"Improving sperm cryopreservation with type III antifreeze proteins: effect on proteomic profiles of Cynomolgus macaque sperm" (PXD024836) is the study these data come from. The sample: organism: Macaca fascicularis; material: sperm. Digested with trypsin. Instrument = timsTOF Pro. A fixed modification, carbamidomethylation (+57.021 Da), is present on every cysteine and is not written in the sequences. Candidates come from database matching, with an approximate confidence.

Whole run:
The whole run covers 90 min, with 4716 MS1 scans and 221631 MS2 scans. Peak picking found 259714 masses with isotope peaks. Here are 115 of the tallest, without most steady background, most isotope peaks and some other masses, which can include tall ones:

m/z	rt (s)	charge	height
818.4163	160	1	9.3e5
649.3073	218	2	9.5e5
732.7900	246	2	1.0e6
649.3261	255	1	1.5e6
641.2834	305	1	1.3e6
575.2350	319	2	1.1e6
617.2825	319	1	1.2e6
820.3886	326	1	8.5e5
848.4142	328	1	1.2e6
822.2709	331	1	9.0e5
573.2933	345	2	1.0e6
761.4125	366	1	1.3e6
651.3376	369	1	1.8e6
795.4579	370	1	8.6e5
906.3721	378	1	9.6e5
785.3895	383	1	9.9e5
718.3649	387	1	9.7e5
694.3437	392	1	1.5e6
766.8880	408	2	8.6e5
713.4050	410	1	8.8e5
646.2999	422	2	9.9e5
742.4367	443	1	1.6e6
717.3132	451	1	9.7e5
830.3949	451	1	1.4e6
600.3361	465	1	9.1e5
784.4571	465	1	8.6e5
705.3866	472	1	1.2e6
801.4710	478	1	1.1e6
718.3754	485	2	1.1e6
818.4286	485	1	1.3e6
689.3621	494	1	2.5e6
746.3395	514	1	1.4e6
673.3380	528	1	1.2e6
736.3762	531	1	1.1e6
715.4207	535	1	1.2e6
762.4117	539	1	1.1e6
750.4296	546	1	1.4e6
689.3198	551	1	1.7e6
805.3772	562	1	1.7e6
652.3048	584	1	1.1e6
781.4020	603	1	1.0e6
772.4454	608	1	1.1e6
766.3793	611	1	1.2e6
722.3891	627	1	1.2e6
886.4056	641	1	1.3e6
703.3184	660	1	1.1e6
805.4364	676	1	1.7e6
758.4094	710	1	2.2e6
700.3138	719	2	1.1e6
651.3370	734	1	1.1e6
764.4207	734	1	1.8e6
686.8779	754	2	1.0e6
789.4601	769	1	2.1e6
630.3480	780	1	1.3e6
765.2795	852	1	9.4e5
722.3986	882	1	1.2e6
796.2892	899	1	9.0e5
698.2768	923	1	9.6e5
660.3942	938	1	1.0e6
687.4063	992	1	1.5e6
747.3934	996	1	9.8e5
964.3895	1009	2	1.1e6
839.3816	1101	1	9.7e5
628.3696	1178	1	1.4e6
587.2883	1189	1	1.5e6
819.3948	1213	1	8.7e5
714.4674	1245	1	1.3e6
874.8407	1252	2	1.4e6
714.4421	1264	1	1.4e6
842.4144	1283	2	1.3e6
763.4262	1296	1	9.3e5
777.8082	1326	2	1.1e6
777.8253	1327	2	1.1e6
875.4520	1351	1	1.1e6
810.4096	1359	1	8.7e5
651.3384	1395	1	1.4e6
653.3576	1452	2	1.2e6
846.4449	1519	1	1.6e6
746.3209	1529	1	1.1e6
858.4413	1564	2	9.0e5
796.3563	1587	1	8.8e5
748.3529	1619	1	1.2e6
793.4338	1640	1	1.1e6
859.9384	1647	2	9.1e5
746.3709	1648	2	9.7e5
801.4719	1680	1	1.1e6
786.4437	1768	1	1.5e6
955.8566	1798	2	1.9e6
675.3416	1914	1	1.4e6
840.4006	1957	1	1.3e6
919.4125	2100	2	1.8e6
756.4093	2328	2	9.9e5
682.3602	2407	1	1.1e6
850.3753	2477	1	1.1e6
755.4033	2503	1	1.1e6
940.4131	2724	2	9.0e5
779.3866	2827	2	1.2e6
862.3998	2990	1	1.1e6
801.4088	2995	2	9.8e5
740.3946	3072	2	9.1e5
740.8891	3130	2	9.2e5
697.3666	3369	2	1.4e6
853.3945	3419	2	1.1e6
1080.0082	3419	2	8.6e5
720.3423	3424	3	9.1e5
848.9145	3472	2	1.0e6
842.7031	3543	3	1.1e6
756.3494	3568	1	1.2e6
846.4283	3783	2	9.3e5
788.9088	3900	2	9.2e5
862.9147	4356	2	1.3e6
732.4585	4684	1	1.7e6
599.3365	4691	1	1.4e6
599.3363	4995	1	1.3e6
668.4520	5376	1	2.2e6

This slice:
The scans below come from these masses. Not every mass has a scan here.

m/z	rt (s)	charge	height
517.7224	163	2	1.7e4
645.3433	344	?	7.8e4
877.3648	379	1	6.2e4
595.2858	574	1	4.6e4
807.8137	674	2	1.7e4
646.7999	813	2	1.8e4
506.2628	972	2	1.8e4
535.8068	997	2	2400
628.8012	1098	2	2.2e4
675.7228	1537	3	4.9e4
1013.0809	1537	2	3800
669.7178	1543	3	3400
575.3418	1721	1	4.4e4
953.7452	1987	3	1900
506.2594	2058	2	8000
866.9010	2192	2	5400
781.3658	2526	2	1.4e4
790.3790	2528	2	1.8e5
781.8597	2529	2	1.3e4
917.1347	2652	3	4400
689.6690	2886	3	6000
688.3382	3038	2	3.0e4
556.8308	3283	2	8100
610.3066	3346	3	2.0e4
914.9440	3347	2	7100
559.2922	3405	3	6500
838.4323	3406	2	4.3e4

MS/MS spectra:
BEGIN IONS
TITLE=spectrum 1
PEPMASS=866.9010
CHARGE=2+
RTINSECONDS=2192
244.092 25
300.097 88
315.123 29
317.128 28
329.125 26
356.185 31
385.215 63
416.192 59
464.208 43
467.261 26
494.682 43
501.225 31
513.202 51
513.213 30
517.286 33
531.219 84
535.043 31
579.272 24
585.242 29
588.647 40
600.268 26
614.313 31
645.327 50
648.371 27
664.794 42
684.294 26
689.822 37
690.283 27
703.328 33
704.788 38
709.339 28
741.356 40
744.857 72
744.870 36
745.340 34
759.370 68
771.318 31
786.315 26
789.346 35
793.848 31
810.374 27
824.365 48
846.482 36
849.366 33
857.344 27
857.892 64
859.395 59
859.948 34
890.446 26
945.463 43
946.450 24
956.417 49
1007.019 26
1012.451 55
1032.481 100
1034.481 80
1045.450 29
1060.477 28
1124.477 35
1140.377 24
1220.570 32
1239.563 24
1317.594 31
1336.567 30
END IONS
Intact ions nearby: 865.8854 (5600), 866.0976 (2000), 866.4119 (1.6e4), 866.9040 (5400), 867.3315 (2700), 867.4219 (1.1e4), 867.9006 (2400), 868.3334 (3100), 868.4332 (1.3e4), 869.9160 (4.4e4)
Matched peaks:
385.215  y3
645.327  y5
759.370  y6
1032.481  y8
1317.594  y11
317.128  b3
416.192  b4
531.219  b5
793.848  b14++
741.356  y6-H2O
300.097  b3-NH3
513.213  b5-H2O
684.294  b7-NH3
771.318  b8-NH3
956.417  b9-H2O
857.892  precursor-H2O++
Possible identities: {"NMAVDAVSWNPYHTK": 0.99}

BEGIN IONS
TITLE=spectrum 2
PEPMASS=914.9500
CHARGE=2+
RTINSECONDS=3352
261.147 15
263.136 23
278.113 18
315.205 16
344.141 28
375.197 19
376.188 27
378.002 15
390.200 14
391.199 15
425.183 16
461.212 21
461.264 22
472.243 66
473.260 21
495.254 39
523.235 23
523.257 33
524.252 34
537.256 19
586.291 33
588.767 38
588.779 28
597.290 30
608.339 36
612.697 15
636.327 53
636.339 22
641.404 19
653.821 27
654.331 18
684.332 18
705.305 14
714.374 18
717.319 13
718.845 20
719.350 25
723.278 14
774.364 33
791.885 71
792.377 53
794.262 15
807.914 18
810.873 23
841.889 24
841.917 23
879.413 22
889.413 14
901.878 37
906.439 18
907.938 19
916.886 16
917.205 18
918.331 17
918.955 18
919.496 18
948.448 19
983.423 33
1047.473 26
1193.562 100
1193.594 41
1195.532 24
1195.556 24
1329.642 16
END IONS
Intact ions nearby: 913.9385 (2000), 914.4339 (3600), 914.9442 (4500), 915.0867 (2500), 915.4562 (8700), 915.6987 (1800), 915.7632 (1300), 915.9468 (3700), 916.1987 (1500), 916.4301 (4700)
Matched peaks:
375.197  y3
472.243  y4
586.291  y5
717.319  y6
983.423  y8
1193.562  y10
597.290  y10++
653.821  y11++
791.885  y13++
523.257  b4
636.339  b5
841.917  b14++
588.779  y10-NH3++
718.845  b12-H2O++
719.350  b12-NH3++
495.254  a4
608.339  a5
906.439  precursor-NH3++
376.188  internal-VFE
390.200  internal-FEI
Possible identities: {"FVFEIPLHEMNPNNK": 0.99}

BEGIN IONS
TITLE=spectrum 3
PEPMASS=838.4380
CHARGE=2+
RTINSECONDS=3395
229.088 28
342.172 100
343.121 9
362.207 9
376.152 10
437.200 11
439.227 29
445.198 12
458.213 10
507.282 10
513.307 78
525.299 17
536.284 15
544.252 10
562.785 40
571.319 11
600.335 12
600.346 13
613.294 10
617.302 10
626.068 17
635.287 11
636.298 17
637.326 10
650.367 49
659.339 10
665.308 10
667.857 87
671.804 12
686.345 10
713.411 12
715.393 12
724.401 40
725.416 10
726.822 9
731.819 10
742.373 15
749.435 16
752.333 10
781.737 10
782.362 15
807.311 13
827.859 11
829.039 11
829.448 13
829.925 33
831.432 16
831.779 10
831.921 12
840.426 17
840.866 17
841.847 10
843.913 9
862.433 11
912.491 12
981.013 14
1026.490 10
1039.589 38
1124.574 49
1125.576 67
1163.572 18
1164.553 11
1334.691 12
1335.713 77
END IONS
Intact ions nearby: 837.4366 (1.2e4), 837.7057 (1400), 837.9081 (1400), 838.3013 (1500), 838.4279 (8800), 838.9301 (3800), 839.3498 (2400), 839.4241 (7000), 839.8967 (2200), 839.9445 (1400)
Matched peaks:
513.307  y4
650.367  y5
749.435  y6
912.491  y7
1124.574  y9
562.785  y9++
1334.691  y11
667.857  y11++
724.401  y12++
229.088  b2
342.172  b3
439.227  b4
1163.572  b10
659.339  y11-NH3++
715.393  y12-H2O++
686.345  b12-NH3++
742.373  b13-H2O++
829.448  precursor-H2O++
829.925  precursor-NH3++
1125.576  y9 13C
Possible identities: {"NNLPLPDYVHPQLR": 0.99}

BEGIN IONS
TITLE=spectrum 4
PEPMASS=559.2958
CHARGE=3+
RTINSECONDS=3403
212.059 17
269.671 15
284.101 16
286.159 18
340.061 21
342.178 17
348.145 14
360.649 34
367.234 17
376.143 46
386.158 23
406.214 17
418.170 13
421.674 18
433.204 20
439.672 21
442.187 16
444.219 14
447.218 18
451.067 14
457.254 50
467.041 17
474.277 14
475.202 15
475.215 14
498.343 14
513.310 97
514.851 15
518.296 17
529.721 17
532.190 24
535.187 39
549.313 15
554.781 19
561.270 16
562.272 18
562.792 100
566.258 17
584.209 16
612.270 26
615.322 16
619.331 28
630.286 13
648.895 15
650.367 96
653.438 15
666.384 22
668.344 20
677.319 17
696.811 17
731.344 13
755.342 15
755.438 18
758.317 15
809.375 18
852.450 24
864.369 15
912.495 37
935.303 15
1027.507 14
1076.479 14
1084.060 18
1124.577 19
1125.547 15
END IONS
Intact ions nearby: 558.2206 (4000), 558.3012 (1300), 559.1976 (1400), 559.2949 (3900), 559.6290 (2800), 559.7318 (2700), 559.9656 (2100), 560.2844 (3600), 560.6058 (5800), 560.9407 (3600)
The same neutral mass as scan 3, in a different charge state and at about the same time. Recurring here: scan 3's b3, y4, y5, y7, y9 and y9++.
Matched peaks:
513.310  y4
650.367  y5
912.495  y7
1124.577  y9
562.792  y9++
619.331  y10++
342.178  b3
475.215  internal-PDYV
612.270  internal-PDYVH
Possible identities: {"NNLPLPDYVHPQLR": 0.90}

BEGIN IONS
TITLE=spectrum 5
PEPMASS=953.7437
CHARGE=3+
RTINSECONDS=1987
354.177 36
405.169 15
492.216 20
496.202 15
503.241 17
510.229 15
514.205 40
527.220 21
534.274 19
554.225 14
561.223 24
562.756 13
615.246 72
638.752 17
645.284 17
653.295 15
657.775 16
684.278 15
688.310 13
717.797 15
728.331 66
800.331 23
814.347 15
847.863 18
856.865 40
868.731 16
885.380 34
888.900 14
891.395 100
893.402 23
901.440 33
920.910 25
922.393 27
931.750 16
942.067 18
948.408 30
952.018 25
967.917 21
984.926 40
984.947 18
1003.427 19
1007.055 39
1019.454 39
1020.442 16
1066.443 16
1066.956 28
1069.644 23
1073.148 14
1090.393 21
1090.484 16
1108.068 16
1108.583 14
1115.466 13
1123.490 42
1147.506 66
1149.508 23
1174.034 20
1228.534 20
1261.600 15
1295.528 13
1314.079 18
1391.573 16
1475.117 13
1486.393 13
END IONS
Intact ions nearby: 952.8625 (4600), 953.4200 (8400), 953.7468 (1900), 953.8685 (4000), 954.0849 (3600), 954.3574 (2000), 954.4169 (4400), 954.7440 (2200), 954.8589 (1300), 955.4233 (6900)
Matched peaks:
354.177  y3
514.205  y4
615.246  y5
728.331  y6
891.395  y7
1019.454  y8
510.229  y8++
1090.484  y9
1147.506  y10
688.310  y12++
1314.079  y24++
405.169  b4
492.216  b5
800.331  b15++
856.865  b16++
885.380  b17++
920.910  b18++
984.926  b19++
1066.443  b20++
496.202  y4-H2O
561.223  b6-H2O
1295.528  b12-NH3
847.863  b16-H2O++
Possible identities: {"MTTASSPHNPQCTADLGAQYITCTPH": 0.90}

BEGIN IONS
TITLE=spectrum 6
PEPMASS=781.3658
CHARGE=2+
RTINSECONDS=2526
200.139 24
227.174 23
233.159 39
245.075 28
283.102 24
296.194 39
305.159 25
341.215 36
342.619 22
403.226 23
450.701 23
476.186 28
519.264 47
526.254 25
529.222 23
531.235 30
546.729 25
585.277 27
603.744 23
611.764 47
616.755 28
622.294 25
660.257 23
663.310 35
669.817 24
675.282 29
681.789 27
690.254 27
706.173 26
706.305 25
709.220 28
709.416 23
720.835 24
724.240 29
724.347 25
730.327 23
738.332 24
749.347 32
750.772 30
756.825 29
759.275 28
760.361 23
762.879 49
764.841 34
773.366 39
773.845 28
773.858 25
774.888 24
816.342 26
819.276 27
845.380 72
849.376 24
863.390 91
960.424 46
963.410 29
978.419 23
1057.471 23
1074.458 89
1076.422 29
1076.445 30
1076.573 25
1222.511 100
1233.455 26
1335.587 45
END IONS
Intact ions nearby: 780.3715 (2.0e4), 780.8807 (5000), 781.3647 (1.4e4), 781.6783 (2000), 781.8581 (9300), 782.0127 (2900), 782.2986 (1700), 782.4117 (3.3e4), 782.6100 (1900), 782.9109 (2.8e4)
Matched peaks:
519.264  y4
749.347  y6
863.390  y7
960.424  y8
1074.458  y9
724.347  y12++
341.215  b3
845.380  y7-H2O
529.222  y9-NH3++
200.139  a2
Possible identities: {"NLLFND[Dehydrated]NTECLAR": 0.70, "NLLFNDNT[Dehydrated]ECLAR": 0.10, "NLLFNDNTE[Dehydrated]CLAR": 0.05, "something else": 0.15}

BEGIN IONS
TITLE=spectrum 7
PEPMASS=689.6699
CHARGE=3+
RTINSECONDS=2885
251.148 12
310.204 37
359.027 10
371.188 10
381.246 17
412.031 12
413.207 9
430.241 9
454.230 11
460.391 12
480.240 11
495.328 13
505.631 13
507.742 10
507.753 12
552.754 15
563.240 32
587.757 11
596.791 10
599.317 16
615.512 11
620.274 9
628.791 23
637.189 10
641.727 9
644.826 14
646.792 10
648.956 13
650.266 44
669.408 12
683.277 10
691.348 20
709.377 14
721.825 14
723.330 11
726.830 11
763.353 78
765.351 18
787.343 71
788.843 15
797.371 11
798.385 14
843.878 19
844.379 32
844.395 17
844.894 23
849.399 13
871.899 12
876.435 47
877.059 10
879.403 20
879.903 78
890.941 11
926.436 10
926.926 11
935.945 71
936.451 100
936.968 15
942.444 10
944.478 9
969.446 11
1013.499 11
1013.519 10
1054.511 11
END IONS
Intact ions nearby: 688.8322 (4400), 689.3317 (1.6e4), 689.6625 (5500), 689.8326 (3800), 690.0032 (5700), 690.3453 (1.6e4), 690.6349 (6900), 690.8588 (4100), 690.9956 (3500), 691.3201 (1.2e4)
Matched peaks:
563.240  y5
650.266  y6
763.353  y7
876.435  y8
1013.499  y9
628.791  y11++
721.825  y13++
787.343  y14++
843.878  y15++
879.403  y16++
935.945  y17++
381.246  b4
1054.511  b10
709.377  b13++
620.274  y11-NH3++
844.379  y15++ 13C
936.451  y17++ 13C
Possible identities: {"PVLALMADDQHIISGSEDR": 0.99}

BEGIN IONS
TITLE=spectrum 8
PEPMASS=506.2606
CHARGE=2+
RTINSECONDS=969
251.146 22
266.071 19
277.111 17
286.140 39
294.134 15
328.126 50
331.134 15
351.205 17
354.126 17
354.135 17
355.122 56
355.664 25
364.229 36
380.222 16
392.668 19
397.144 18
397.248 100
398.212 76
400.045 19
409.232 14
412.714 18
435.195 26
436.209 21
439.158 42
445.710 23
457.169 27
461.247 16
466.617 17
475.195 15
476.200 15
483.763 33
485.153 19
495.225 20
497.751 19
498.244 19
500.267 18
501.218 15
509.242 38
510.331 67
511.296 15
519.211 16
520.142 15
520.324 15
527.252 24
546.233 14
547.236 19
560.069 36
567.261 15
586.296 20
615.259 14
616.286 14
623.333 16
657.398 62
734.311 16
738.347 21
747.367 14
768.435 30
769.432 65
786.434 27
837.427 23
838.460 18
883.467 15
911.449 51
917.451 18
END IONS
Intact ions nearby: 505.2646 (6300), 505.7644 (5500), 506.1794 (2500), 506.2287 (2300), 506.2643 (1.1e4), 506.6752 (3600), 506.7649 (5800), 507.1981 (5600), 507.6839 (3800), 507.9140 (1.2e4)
Matched peaks:
397.248  y3
510.331  y4
657.398  y5
786.434  y6
883.467  y7
355.122  b3
615.259  b5
380.222  y3-NH3
768.435  y6-H2O
485.153  b4-NH3
734.311  b6-H2O
497.751  precursor-NH3++
364.229  internal-LHL
398.212  internal-FLH
511.296  internal-FLHL
527.252  internal-EFLH
Possible identities: {"QN[Ammonia-loss]EFLHLK": 0.40, "Q[Ammonia-loss]NEFLHLK": 0.15, "something else": 0.45}

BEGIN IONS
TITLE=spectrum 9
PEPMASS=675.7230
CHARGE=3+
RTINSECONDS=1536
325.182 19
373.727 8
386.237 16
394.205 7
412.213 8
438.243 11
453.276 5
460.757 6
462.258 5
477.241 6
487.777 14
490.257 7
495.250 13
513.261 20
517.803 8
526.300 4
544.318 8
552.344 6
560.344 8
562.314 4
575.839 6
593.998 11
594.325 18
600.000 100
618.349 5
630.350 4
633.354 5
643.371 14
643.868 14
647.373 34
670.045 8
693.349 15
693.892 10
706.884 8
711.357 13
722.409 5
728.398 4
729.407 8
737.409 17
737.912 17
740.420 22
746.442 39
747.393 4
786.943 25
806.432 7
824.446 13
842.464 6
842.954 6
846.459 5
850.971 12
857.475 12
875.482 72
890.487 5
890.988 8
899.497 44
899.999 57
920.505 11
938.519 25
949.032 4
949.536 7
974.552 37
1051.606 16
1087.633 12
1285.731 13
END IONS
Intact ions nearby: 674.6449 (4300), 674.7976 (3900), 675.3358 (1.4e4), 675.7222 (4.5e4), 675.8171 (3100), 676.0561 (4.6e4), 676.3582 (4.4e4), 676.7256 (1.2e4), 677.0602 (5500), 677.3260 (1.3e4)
Matched peaks:
560.344  y5
647.373  y6
746.442  y7
373.727  y7++
875.482  y8
438.243  y8++
974.552  y9
487.777  y9++
1087.633  y10
544.318  y10++
1285.731  y12
643.371  y12++
693.892  y13++
737.409  y14++
786.943  y15++
850.971  y16++
899.497  y17++
600.000  y17+++
949.032  y18++
453.276  b4
552.344  b5
740.420  b7
938.519  b9
1051.606  b10
526.300  b10++
575.839  b11++
386.237  y4-H2O
630.350  y6-NH3
857.475  y8-H2O
728.398  y14-H2O++
842.464  y16-NH3++
890.487  y17-H2O++
890.988  y17-NH3++
722.409  b7-H2O
920.505  b9-H2O
460.757  b9-H2O++
846.459  b16-NH3++
670.045  precursor-NH3+++
325.182  internal-VPQ
412.213  internal-PQVS
513.261  internal-PQVST
643.868  y12++ 13C
737.912  y14++ 13C
899.999  y17++ 13C
949.536  y18++ 13C
Possible identities: {"KVPQVSTPTLVEVSRSLGK": 0.99}

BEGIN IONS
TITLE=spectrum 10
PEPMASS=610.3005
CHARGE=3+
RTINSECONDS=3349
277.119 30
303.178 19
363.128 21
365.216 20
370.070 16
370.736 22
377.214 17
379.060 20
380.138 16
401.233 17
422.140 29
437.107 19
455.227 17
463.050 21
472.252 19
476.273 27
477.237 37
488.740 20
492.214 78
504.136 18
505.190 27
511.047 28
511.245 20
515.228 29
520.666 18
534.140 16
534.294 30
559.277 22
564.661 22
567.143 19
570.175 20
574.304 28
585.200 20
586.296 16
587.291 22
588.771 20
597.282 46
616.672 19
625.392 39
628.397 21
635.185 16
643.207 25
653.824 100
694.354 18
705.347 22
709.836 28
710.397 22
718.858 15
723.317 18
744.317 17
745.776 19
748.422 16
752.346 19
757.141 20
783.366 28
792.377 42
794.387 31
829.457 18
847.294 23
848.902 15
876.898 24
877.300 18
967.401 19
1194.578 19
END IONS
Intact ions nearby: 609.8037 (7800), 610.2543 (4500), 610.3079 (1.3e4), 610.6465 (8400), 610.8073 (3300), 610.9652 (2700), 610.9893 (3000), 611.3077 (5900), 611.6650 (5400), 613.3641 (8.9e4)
Same neutral mass as scan 2, in a different charge state and at about the same time. Shared peaks include that scan's y4, y5, y10++ and y11++.
Matched peaks:
472.252  y4
586.296  y5
492.214  y8++
597.282  y10++
653.824  y11++
455.227  y4-NH3
588.771  y10-NH3++
709.836  y12-NH3++
783.366  y13-NH3++
718.858  b12-H2O++
477.237  internal-PLHE
Possible identities: {"FVFEIPLHEMNPNNK": 0.90}

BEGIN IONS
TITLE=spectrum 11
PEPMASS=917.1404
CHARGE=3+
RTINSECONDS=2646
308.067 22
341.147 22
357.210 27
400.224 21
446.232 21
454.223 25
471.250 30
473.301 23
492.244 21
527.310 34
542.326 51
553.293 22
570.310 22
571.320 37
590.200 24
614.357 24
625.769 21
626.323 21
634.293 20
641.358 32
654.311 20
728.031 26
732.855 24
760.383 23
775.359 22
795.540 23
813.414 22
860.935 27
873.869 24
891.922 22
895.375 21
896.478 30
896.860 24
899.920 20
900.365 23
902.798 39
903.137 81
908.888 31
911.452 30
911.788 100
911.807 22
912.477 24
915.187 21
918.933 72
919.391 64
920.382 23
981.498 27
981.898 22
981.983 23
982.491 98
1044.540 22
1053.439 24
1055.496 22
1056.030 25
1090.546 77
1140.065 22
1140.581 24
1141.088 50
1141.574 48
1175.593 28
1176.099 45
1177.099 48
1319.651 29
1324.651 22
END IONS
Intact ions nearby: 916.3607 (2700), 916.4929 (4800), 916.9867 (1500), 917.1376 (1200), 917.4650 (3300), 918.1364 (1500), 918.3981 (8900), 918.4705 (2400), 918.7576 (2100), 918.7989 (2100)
Matched peaks:
1044.540  y9
981.498  y17++
1090.546  y19++
1140.065  y20++
1175.593  y21++
400.224  b3
471.250  b4
641.358  b6
1140.581  y10-NH3
570.310  y10-H2O++
454.223  b4-NH3
553.293  b5-NH3
911.452  precursor-NH3+++
1176.099  y21++ 13C
Possible identities: {"IDK[Carbamyl]AVAFQNPQTHVIENLHAAAYR": 0.25, "something else": 0.75}

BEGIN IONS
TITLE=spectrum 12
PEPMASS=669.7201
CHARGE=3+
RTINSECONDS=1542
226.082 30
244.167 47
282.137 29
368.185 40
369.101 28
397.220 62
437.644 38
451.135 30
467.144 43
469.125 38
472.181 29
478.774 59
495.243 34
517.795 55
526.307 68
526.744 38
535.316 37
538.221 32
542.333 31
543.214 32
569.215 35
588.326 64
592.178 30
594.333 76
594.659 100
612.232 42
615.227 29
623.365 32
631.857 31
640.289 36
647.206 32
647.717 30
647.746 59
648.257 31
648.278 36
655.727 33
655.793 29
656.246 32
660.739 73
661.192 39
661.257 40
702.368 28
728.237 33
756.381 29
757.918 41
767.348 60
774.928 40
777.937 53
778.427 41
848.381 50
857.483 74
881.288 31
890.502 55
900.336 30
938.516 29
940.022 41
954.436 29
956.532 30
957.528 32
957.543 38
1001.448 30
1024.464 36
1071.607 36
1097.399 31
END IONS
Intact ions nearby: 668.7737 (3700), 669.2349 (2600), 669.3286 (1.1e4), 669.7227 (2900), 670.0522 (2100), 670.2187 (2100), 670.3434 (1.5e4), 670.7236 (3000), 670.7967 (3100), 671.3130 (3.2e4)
Matched peaks:
542.333  y5
857.483  y8
956.532  y9
478.774  y9++
535.316  y10++
777.937  y15++
890.502  y17++
940.022  y18++
938.516  b9
526.307  b10++
517.795  b10-NH3++
631.857  b12-NH3++
957.528  y9 13C
Possible identities: {"KVPQVSTPTLVEVSRS[Dehydrated]LGK": 0.25, "KVPQVSTPTLVEVS[Dehydrated]RSLGK": 0.05, "something else": 0.70}

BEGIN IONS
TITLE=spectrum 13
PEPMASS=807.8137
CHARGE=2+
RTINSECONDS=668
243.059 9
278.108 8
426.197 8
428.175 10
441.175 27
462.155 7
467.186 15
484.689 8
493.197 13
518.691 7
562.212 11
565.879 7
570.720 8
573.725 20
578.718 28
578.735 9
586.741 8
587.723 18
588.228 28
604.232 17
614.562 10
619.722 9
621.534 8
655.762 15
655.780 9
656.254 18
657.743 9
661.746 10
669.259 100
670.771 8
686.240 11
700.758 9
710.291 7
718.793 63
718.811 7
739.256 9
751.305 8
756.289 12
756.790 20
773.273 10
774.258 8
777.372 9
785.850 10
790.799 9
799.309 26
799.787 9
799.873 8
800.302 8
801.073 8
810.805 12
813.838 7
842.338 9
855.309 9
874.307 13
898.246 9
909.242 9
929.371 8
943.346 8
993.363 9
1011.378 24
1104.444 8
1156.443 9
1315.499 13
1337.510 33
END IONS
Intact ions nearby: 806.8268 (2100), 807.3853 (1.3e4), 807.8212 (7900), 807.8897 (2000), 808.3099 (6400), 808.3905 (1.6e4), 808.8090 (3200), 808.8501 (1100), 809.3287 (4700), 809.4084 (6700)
Matched peaks:
278.108  y2
441.175  y3
604.232  y4
842.338  y6
929.371  y7
700.758  y11++
462.155  b4
686.240  b6
773.273  b7
1011.378  b9
587.723  b10++
1337.510  b11
669.259  b11++
718.793  b12++
993.363  b9-H2O
1156.443  b10-H2O
578.735  b10-H2O++
799.309  precursor-NH3++
426.197  internal-YYV
428.175  internal-TYY
Possible identities: {"DVSCSHSHTYYVC": 0.99}

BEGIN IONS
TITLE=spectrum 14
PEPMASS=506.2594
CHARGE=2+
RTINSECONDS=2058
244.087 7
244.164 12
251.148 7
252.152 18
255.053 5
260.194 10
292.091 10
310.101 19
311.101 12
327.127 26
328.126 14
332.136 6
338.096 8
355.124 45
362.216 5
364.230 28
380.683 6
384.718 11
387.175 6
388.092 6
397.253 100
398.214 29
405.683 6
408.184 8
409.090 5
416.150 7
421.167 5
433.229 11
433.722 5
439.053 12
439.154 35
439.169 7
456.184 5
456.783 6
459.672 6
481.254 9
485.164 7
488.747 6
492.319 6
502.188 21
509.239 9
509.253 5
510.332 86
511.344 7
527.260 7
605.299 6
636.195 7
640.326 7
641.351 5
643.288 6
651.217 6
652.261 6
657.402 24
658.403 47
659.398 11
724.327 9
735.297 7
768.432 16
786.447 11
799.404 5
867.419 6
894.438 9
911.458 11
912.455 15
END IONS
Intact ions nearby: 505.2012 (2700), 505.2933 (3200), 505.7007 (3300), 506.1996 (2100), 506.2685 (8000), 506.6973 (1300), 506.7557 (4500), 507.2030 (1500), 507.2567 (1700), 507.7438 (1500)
Matched peaks:
260.194  y2
397.253  y3
510.332  y4
657.402  y5
786.447  y6
355.124  b3
502.188  b4
768.432  y6-H2O
384.718  y6-H2O++
338.096  b3-NH3
485.164  b4-NH3
735.297  b6-NH3
327.127  a3
251.148  internal-LH
364.230  internal-LHL
398.214  internal-FLH
527.260  internal-EFLH
Possible identities: {"[Gln->pyro-Glu]-QNEFLHLK": 0.99}

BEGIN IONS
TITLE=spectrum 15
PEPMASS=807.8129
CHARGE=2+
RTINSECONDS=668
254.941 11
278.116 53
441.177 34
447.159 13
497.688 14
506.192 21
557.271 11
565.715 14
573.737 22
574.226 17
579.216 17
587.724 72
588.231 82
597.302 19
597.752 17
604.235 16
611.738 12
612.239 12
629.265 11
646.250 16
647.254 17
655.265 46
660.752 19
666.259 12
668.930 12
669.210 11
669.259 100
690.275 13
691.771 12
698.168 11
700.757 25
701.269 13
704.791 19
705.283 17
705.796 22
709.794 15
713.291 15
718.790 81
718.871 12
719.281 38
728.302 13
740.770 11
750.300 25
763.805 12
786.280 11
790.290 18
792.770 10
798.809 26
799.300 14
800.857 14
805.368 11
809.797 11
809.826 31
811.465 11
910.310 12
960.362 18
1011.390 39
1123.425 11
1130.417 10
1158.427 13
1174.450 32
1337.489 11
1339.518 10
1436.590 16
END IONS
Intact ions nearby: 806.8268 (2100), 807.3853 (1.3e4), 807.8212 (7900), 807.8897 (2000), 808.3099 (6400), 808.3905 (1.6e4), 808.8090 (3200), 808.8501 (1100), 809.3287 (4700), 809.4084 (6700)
Same precursor as scan 13 and at about the same time. Recurring here: scan 13's b10++, b11, b11++, b12++, y2, y3, y4 and y11++.
Matched peaks:
278.116  y2
441.177  y3
604.235  y4
705.283  y5
700.757  y11++
750.300  y12++
1011.390  b9
506.192  b9++
1174.450  b10
587.724  b10++
1337.489  b11
669.259  b11++
1436.590  b12
718.790  b12++
691.771  y11-H2O++
709.794  b12-H2O++
798.809  precursor-H2O++
799.300  precursor-NH3++
588.231  b10++ 13C
Possible identities: {"DVSCSHSHTYYVC": 0.98}

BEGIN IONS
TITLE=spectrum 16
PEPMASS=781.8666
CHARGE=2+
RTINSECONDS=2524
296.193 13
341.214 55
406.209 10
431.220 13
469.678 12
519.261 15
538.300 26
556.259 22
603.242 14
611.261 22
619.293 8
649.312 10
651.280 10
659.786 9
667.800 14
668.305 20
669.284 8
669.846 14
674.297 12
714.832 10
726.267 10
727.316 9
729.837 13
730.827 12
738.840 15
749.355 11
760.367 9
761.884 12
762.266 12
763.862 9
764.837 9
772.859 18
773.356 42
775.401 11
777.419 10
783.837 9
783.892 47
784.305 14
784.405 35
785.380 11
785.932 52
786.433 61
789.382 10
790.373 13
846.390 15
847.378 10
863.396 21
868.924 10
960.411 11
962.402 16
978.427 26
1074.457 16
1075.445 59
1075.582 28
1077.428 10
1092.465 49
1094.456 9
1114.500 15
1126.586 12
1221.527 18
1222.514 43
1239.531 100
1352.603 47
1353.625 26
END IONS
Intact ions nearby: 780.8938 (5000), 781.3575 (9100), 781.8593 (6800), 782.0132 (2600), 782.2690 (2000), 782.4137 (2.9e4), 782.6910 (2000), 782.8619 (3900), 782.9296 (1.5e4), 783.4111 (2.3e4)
Matched peaks: none made
Possible identities: unidentified

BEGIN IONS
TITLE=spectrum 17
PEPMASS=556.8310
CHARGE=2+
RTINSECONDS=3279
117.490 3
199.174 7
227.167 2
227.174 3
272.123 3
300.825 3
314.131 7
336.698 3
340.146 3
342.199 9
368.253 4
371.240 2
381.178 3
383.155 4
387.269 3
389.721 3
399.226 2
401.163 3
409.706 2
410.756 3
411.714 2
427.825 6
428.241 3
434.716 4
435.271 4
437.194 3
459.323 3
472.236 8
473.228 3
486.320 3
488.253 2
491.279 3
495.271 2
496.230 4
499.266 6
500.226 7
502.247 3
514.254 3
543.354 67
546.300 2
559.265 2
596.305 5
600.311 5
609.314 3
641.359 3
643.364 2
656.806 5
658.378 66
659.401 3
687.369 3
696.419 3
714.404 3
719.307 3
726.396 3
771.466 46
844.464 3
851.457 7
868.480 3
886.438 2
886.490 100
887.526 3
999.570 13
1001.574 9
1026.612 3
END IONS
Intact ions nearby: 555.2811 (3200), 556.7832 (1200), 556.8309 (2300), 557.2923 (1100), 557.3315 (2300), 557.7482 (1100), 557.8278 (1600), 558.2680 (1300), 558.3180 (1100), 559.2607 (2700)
Matched peaks:
387.269  y3
543.354  y5
658.378  y6
771.466  y7
886.490  y8
999.570  y9
227.174  b2
342.199  b3
726.396  b7
641.359  y6-NH3
868.480  y8-H2O
491.279  y9-H2O++
609.314  b6-H2O
272.123  internal-DGV
401.163  internal-DIDG
Possible identities: {"LLDIDGVLVR": 0.99}

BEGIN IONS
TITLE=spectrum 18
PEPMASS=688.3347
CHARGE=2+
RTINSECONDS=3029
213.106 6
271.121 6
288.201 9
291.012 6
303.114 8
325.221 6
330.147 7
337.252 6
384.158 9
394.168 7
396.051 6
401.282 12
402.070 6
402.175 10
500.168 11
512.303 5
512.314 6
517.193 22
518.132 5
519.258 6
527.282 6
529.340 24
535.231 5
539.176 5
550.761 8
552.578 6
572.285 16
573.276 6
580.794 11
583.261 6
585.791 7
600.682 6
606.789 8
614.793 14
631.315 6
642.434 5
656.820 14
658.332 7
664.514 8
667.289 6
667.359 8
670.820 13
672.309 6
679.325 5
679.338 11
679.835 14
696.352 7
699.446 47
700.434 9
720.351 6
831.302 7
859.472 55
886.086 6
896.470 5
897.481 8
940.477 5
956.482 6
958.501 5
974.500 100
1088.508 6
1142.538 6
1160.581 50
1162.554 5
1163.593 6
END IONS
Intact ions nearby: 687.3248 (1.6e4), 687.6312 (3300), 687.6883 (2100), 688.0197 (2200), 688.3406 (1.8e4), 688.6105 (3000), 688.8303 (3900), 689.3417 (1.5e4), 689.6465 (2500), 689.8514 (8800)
Matched peaks:
288.201  y2
401.282  y3
529.340  y4
699.446  y6
859.472  y7
974.500  y8
1160.581  y9
580.794  y9++
631.315  y10++
402.175  b3
517.193  b4
512.314  y4-NH3
956.482  y8-H2O
572.285  y9-NH3++
500.168  b4-NH3
679.338  precursor-H2O++
679.835  precursor-H2O++ 13C
Possible identities: {"NTWDCGLQILR": 0.99}

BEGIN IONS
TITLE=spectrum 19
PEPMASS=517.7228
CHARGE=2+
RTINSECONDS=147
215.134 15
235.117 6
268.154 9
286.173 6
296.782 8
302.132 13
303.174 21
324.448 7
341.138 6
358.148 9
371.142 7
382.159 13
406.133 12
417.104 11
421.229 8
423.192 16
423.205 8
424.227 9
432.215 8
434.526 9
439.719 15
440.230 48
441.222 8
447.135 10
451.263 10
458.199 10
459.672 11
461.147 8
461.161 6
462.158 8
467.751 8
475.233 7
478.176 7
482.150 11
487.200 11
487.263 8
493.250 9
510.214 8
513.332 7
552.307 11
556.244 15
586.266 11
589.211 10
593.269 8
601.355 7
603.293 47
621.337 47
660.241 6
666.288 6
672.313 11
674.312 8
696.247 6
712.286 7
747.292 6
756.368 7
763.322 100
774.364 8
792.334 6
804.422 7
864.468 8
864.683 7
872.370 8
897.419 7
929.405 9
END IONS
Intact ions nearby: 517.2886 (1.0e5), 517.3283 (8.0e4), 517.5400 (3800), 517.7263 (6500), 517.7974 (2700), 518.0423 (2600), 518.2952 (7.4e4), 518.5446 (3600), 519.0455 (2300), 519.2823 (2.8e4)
Matched peaks:
303.174  y2
440.230  y3
603.293  y4
763.322  y5
423.205  y3-NH3
586.266  y4-NH3
423.192  y6-NH3++
461.161  internal-CYH
Possible identities: {"DGVCYHQR": 0.95}

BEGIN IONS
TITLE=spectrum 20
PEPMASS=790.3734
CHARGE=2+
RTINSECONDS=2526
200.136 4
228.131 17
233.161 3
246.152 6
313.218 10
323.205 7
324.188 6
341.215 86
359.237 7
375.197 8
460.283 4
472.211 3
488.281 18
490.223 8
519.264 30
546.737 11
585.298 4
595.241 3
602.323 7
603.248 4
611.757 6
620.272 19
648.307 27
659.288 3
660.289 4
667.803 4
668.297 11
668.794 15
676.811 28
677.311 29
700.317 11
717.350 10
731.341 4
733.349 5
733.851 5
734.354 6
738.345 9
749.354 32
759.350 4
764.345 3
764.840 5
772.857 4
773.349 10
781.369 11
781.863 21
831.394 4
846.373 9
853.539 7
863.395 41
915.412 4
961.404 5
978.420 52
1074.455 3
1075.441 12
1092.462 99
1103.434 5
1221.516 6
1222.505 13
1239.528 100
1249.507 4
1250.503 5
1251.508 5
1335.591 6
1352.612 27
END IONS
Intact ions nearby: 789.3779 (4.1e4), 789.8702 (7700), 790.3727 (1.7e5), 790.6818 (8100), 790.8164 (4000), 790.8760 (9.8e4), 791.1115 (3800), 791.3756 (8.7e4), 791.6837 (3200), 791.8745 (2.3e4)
Matched peaks:
246.152  y2
359.237  y3
519.264  y4
648.307  y5
749.354  y6
863.395  y7
978.420  y8
1092.462  y9
546.737  y9++
1239.528  y10
620.272  y10++
1352.612  y11
676.811  y11++
733.349  y12++
228.131  b2
341.215  b3
488.281  b4
602.323  b5
717.350  b6
831.394  b7
1221.516  b10
731.341  y6-H2O
846.373  y7-NH3
1074.455  y9-H2O
1075.441  y9-NH3
1222.505  y10-NH3
611.757  y10-NH3++
1335.591  y11-NH3
667.803  y11-H2O++
668.297  y11-NH3++
323.205  b3-H2O
324.188  b3-NH3
585.298  b5-NH3
700.317  b6-NH3
915.412  b8-NH3
200.136  a2
313.218  a3
781.369  precursor-H2O++
781.863  precursor-NH3++
375.197  internal-LFN
490.223  internal-LFND
668.794  y11-NH3++ 13C
677.311  y11++ 13C
733.851  y12++ 13C
734.354  y12++ 13C2
Possible identities: {"NLLFNDNTECLAR": 0.99}

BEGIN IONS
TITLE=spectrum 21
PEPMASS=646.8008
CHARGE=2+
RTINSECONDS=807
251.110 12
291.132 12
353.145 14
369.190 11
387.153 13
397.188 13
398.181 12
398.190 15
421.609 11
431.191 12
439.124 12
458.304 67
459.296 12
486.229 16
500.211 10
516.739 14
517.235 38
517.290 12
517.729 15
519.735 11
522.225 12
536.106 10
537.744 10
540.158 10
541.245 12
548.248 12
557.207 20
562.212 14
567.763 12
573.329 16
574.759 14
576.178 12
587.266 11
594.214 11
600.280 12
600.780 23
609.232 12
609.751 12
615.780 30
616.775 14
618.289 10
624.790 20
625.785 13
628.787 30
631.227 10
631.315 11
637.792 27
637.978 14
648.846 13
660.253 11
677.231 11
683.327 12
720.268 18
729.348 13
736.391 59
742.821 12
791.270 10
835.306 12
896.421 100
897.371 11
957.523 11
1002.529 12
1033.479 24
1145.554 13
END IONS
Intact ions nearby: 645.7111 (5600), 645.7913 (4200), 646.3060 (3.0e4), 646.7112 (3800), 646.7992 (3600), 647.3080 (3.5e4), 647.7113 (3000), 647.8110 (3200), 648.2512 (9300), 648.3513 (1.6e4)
Matched peaks:
458.304  y4
573.329  y5
736.391  y6
896.421  y7
1033.479  y8
567.763  y9++
618.289  y10++
557.207  b5
720.268  b6
637.792  precursor-H2O++
439.124  internal-CYD
576.178  internal-HCYD
Possible identities: {"GTTHCYDGLLR": 0.99}

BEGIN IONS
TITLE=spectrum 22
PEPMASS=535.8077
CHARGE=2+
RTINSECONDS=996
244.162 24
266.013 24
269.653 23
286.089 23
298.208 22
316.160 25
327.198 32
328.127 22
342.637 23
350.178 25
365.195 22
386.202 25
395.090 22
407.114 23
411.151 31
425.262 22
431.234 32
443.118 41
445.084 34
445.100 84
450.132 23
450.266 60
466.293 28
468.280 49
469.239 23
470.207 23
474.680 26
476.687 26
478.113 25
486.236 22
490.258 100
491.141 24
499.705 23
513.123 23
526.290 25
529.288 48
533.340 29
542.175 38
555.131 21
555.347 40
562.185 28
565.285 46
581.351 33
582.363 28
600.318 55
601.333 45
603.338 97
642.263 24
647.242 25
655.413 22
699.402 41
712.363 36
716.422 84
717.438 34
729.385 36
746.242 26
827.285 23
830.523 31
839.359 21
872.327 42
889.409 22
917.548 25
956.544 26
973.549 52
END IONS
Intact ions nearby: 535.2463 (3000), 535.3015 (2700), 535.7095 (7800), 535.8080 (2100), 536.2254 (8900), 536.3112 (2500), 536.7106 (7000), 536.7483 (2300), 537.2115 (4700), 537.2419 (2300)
Matched peaks:
490.258  y4
603.338  y5
716.422  y6
973.549  y9
468.280  b5
581.351  b6
386.202  y3-NH3
699.402  y6-NH3
956.544  y9-NH3
450.266  b5-H2O
Possible identities: {"PGSLLLSQQK": 0.75, "something else": 0.25}

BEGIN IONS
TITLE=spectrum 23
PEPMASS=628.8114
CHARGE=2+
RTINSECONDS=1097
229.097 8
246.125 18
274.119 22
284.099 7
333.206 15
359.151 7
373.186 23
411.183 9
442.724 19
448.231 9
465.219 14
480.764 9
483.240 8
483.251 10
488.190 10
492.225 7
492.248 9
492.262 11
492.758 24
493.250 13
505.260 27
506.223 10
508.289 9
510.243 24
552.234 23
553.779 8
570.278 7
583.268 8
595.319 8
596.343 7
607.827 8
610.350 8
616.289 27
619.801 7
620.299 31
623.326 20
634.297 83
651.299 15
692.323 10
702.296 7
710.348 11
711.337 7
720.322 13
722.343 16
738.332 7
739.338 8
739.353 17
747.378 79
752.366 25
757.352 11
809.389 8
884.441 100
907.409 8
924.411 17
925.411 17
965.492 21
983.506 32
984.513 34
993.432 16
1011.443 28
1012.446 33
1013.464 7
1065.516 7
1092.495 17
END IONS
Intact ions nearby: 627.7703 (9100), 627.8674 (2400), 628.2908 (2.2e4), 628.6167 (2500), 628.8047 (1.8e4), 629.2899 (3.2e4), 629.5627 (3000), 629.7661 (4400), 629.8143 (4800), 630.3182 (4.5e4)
Matched peaks:
333.206  y3
448.231  y4
505.260  y5
634.297  y6
747.378  y7
884.441  y8
442.724  y8++
983.506  y9
492.262  y9++
274.119  b2
373.186  b3
510.243  b4
623.326  b5
752.366  b6
809.389  b7
924.411  b8
1011.443  b9
506.223  b9++
616.289  y6-H2O
965.492  y9-H2O
483.251  y9-H2O++
492.225  b4-H2O
993.432  b9-H2O
1092.495  b10-H2O
246.125  a2
619.801  precursor-H2O++
620.299  precursor-NH3++
359.151  internal-GDSV
925.411  b8 13C
984.513  y9 13C
1012.446  b9 13C
Possible identities: {"CLVHIEGDSVK": 0.99}

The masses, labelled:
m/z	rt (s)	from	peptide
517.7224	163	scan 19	DGVCYHQR
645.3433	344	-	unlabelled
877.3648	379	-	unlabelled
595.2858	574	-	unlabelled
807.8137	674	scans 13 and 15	DVSCSHSHTYYVC
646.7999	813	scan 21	GTTHCYDGLLR
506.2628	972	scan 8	QN[Ammonia-loss]EFLHLK (only a guess)
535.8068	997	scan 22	PGSLLLSQQK (uncertain)
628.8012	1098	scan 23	CLVHIEGDSVK
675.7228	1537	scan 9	KVPQVSTPTLVEVSRSLGK
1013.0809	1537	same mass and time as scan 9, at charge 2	KVPQVSTPTLVEVSRSLGK
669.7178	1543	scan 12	KVPQVSTPTLVEVSRS[Dehydrated]LGK (only a guess)
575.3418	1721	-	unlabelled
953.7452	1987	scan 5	MTTASSPHNPQCTADLGAQYITCTPH
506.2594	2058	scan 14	[Gln->pyro-Glu]-QNEFLHLK
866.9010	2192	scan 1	NMAVDAVSWNPYHTK
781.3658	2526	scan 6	NLLFND[Dehydrated]NTECLAR (site uncertain)
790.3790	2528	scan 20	NLLFNDNTECLAR
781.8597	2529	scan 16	unlabelled
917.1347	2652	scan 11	IDK[Carbamyl]AVAFQNPQTHVIENLHAAAYR (only a guess)
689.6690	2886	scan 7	PVLALMADDQHIISGSEDR
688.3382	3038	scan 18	NTWDCGLQILR
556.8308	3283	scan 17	LLDIDGVLVR
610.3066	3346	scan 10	FVFEIPLHEMNPNNK
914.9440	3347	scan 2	FVFEIPLHEMNPNNK
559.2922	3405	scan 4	NNLPLPDYVHPQLR
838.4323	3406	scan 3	NNLPLPDYVHPQLR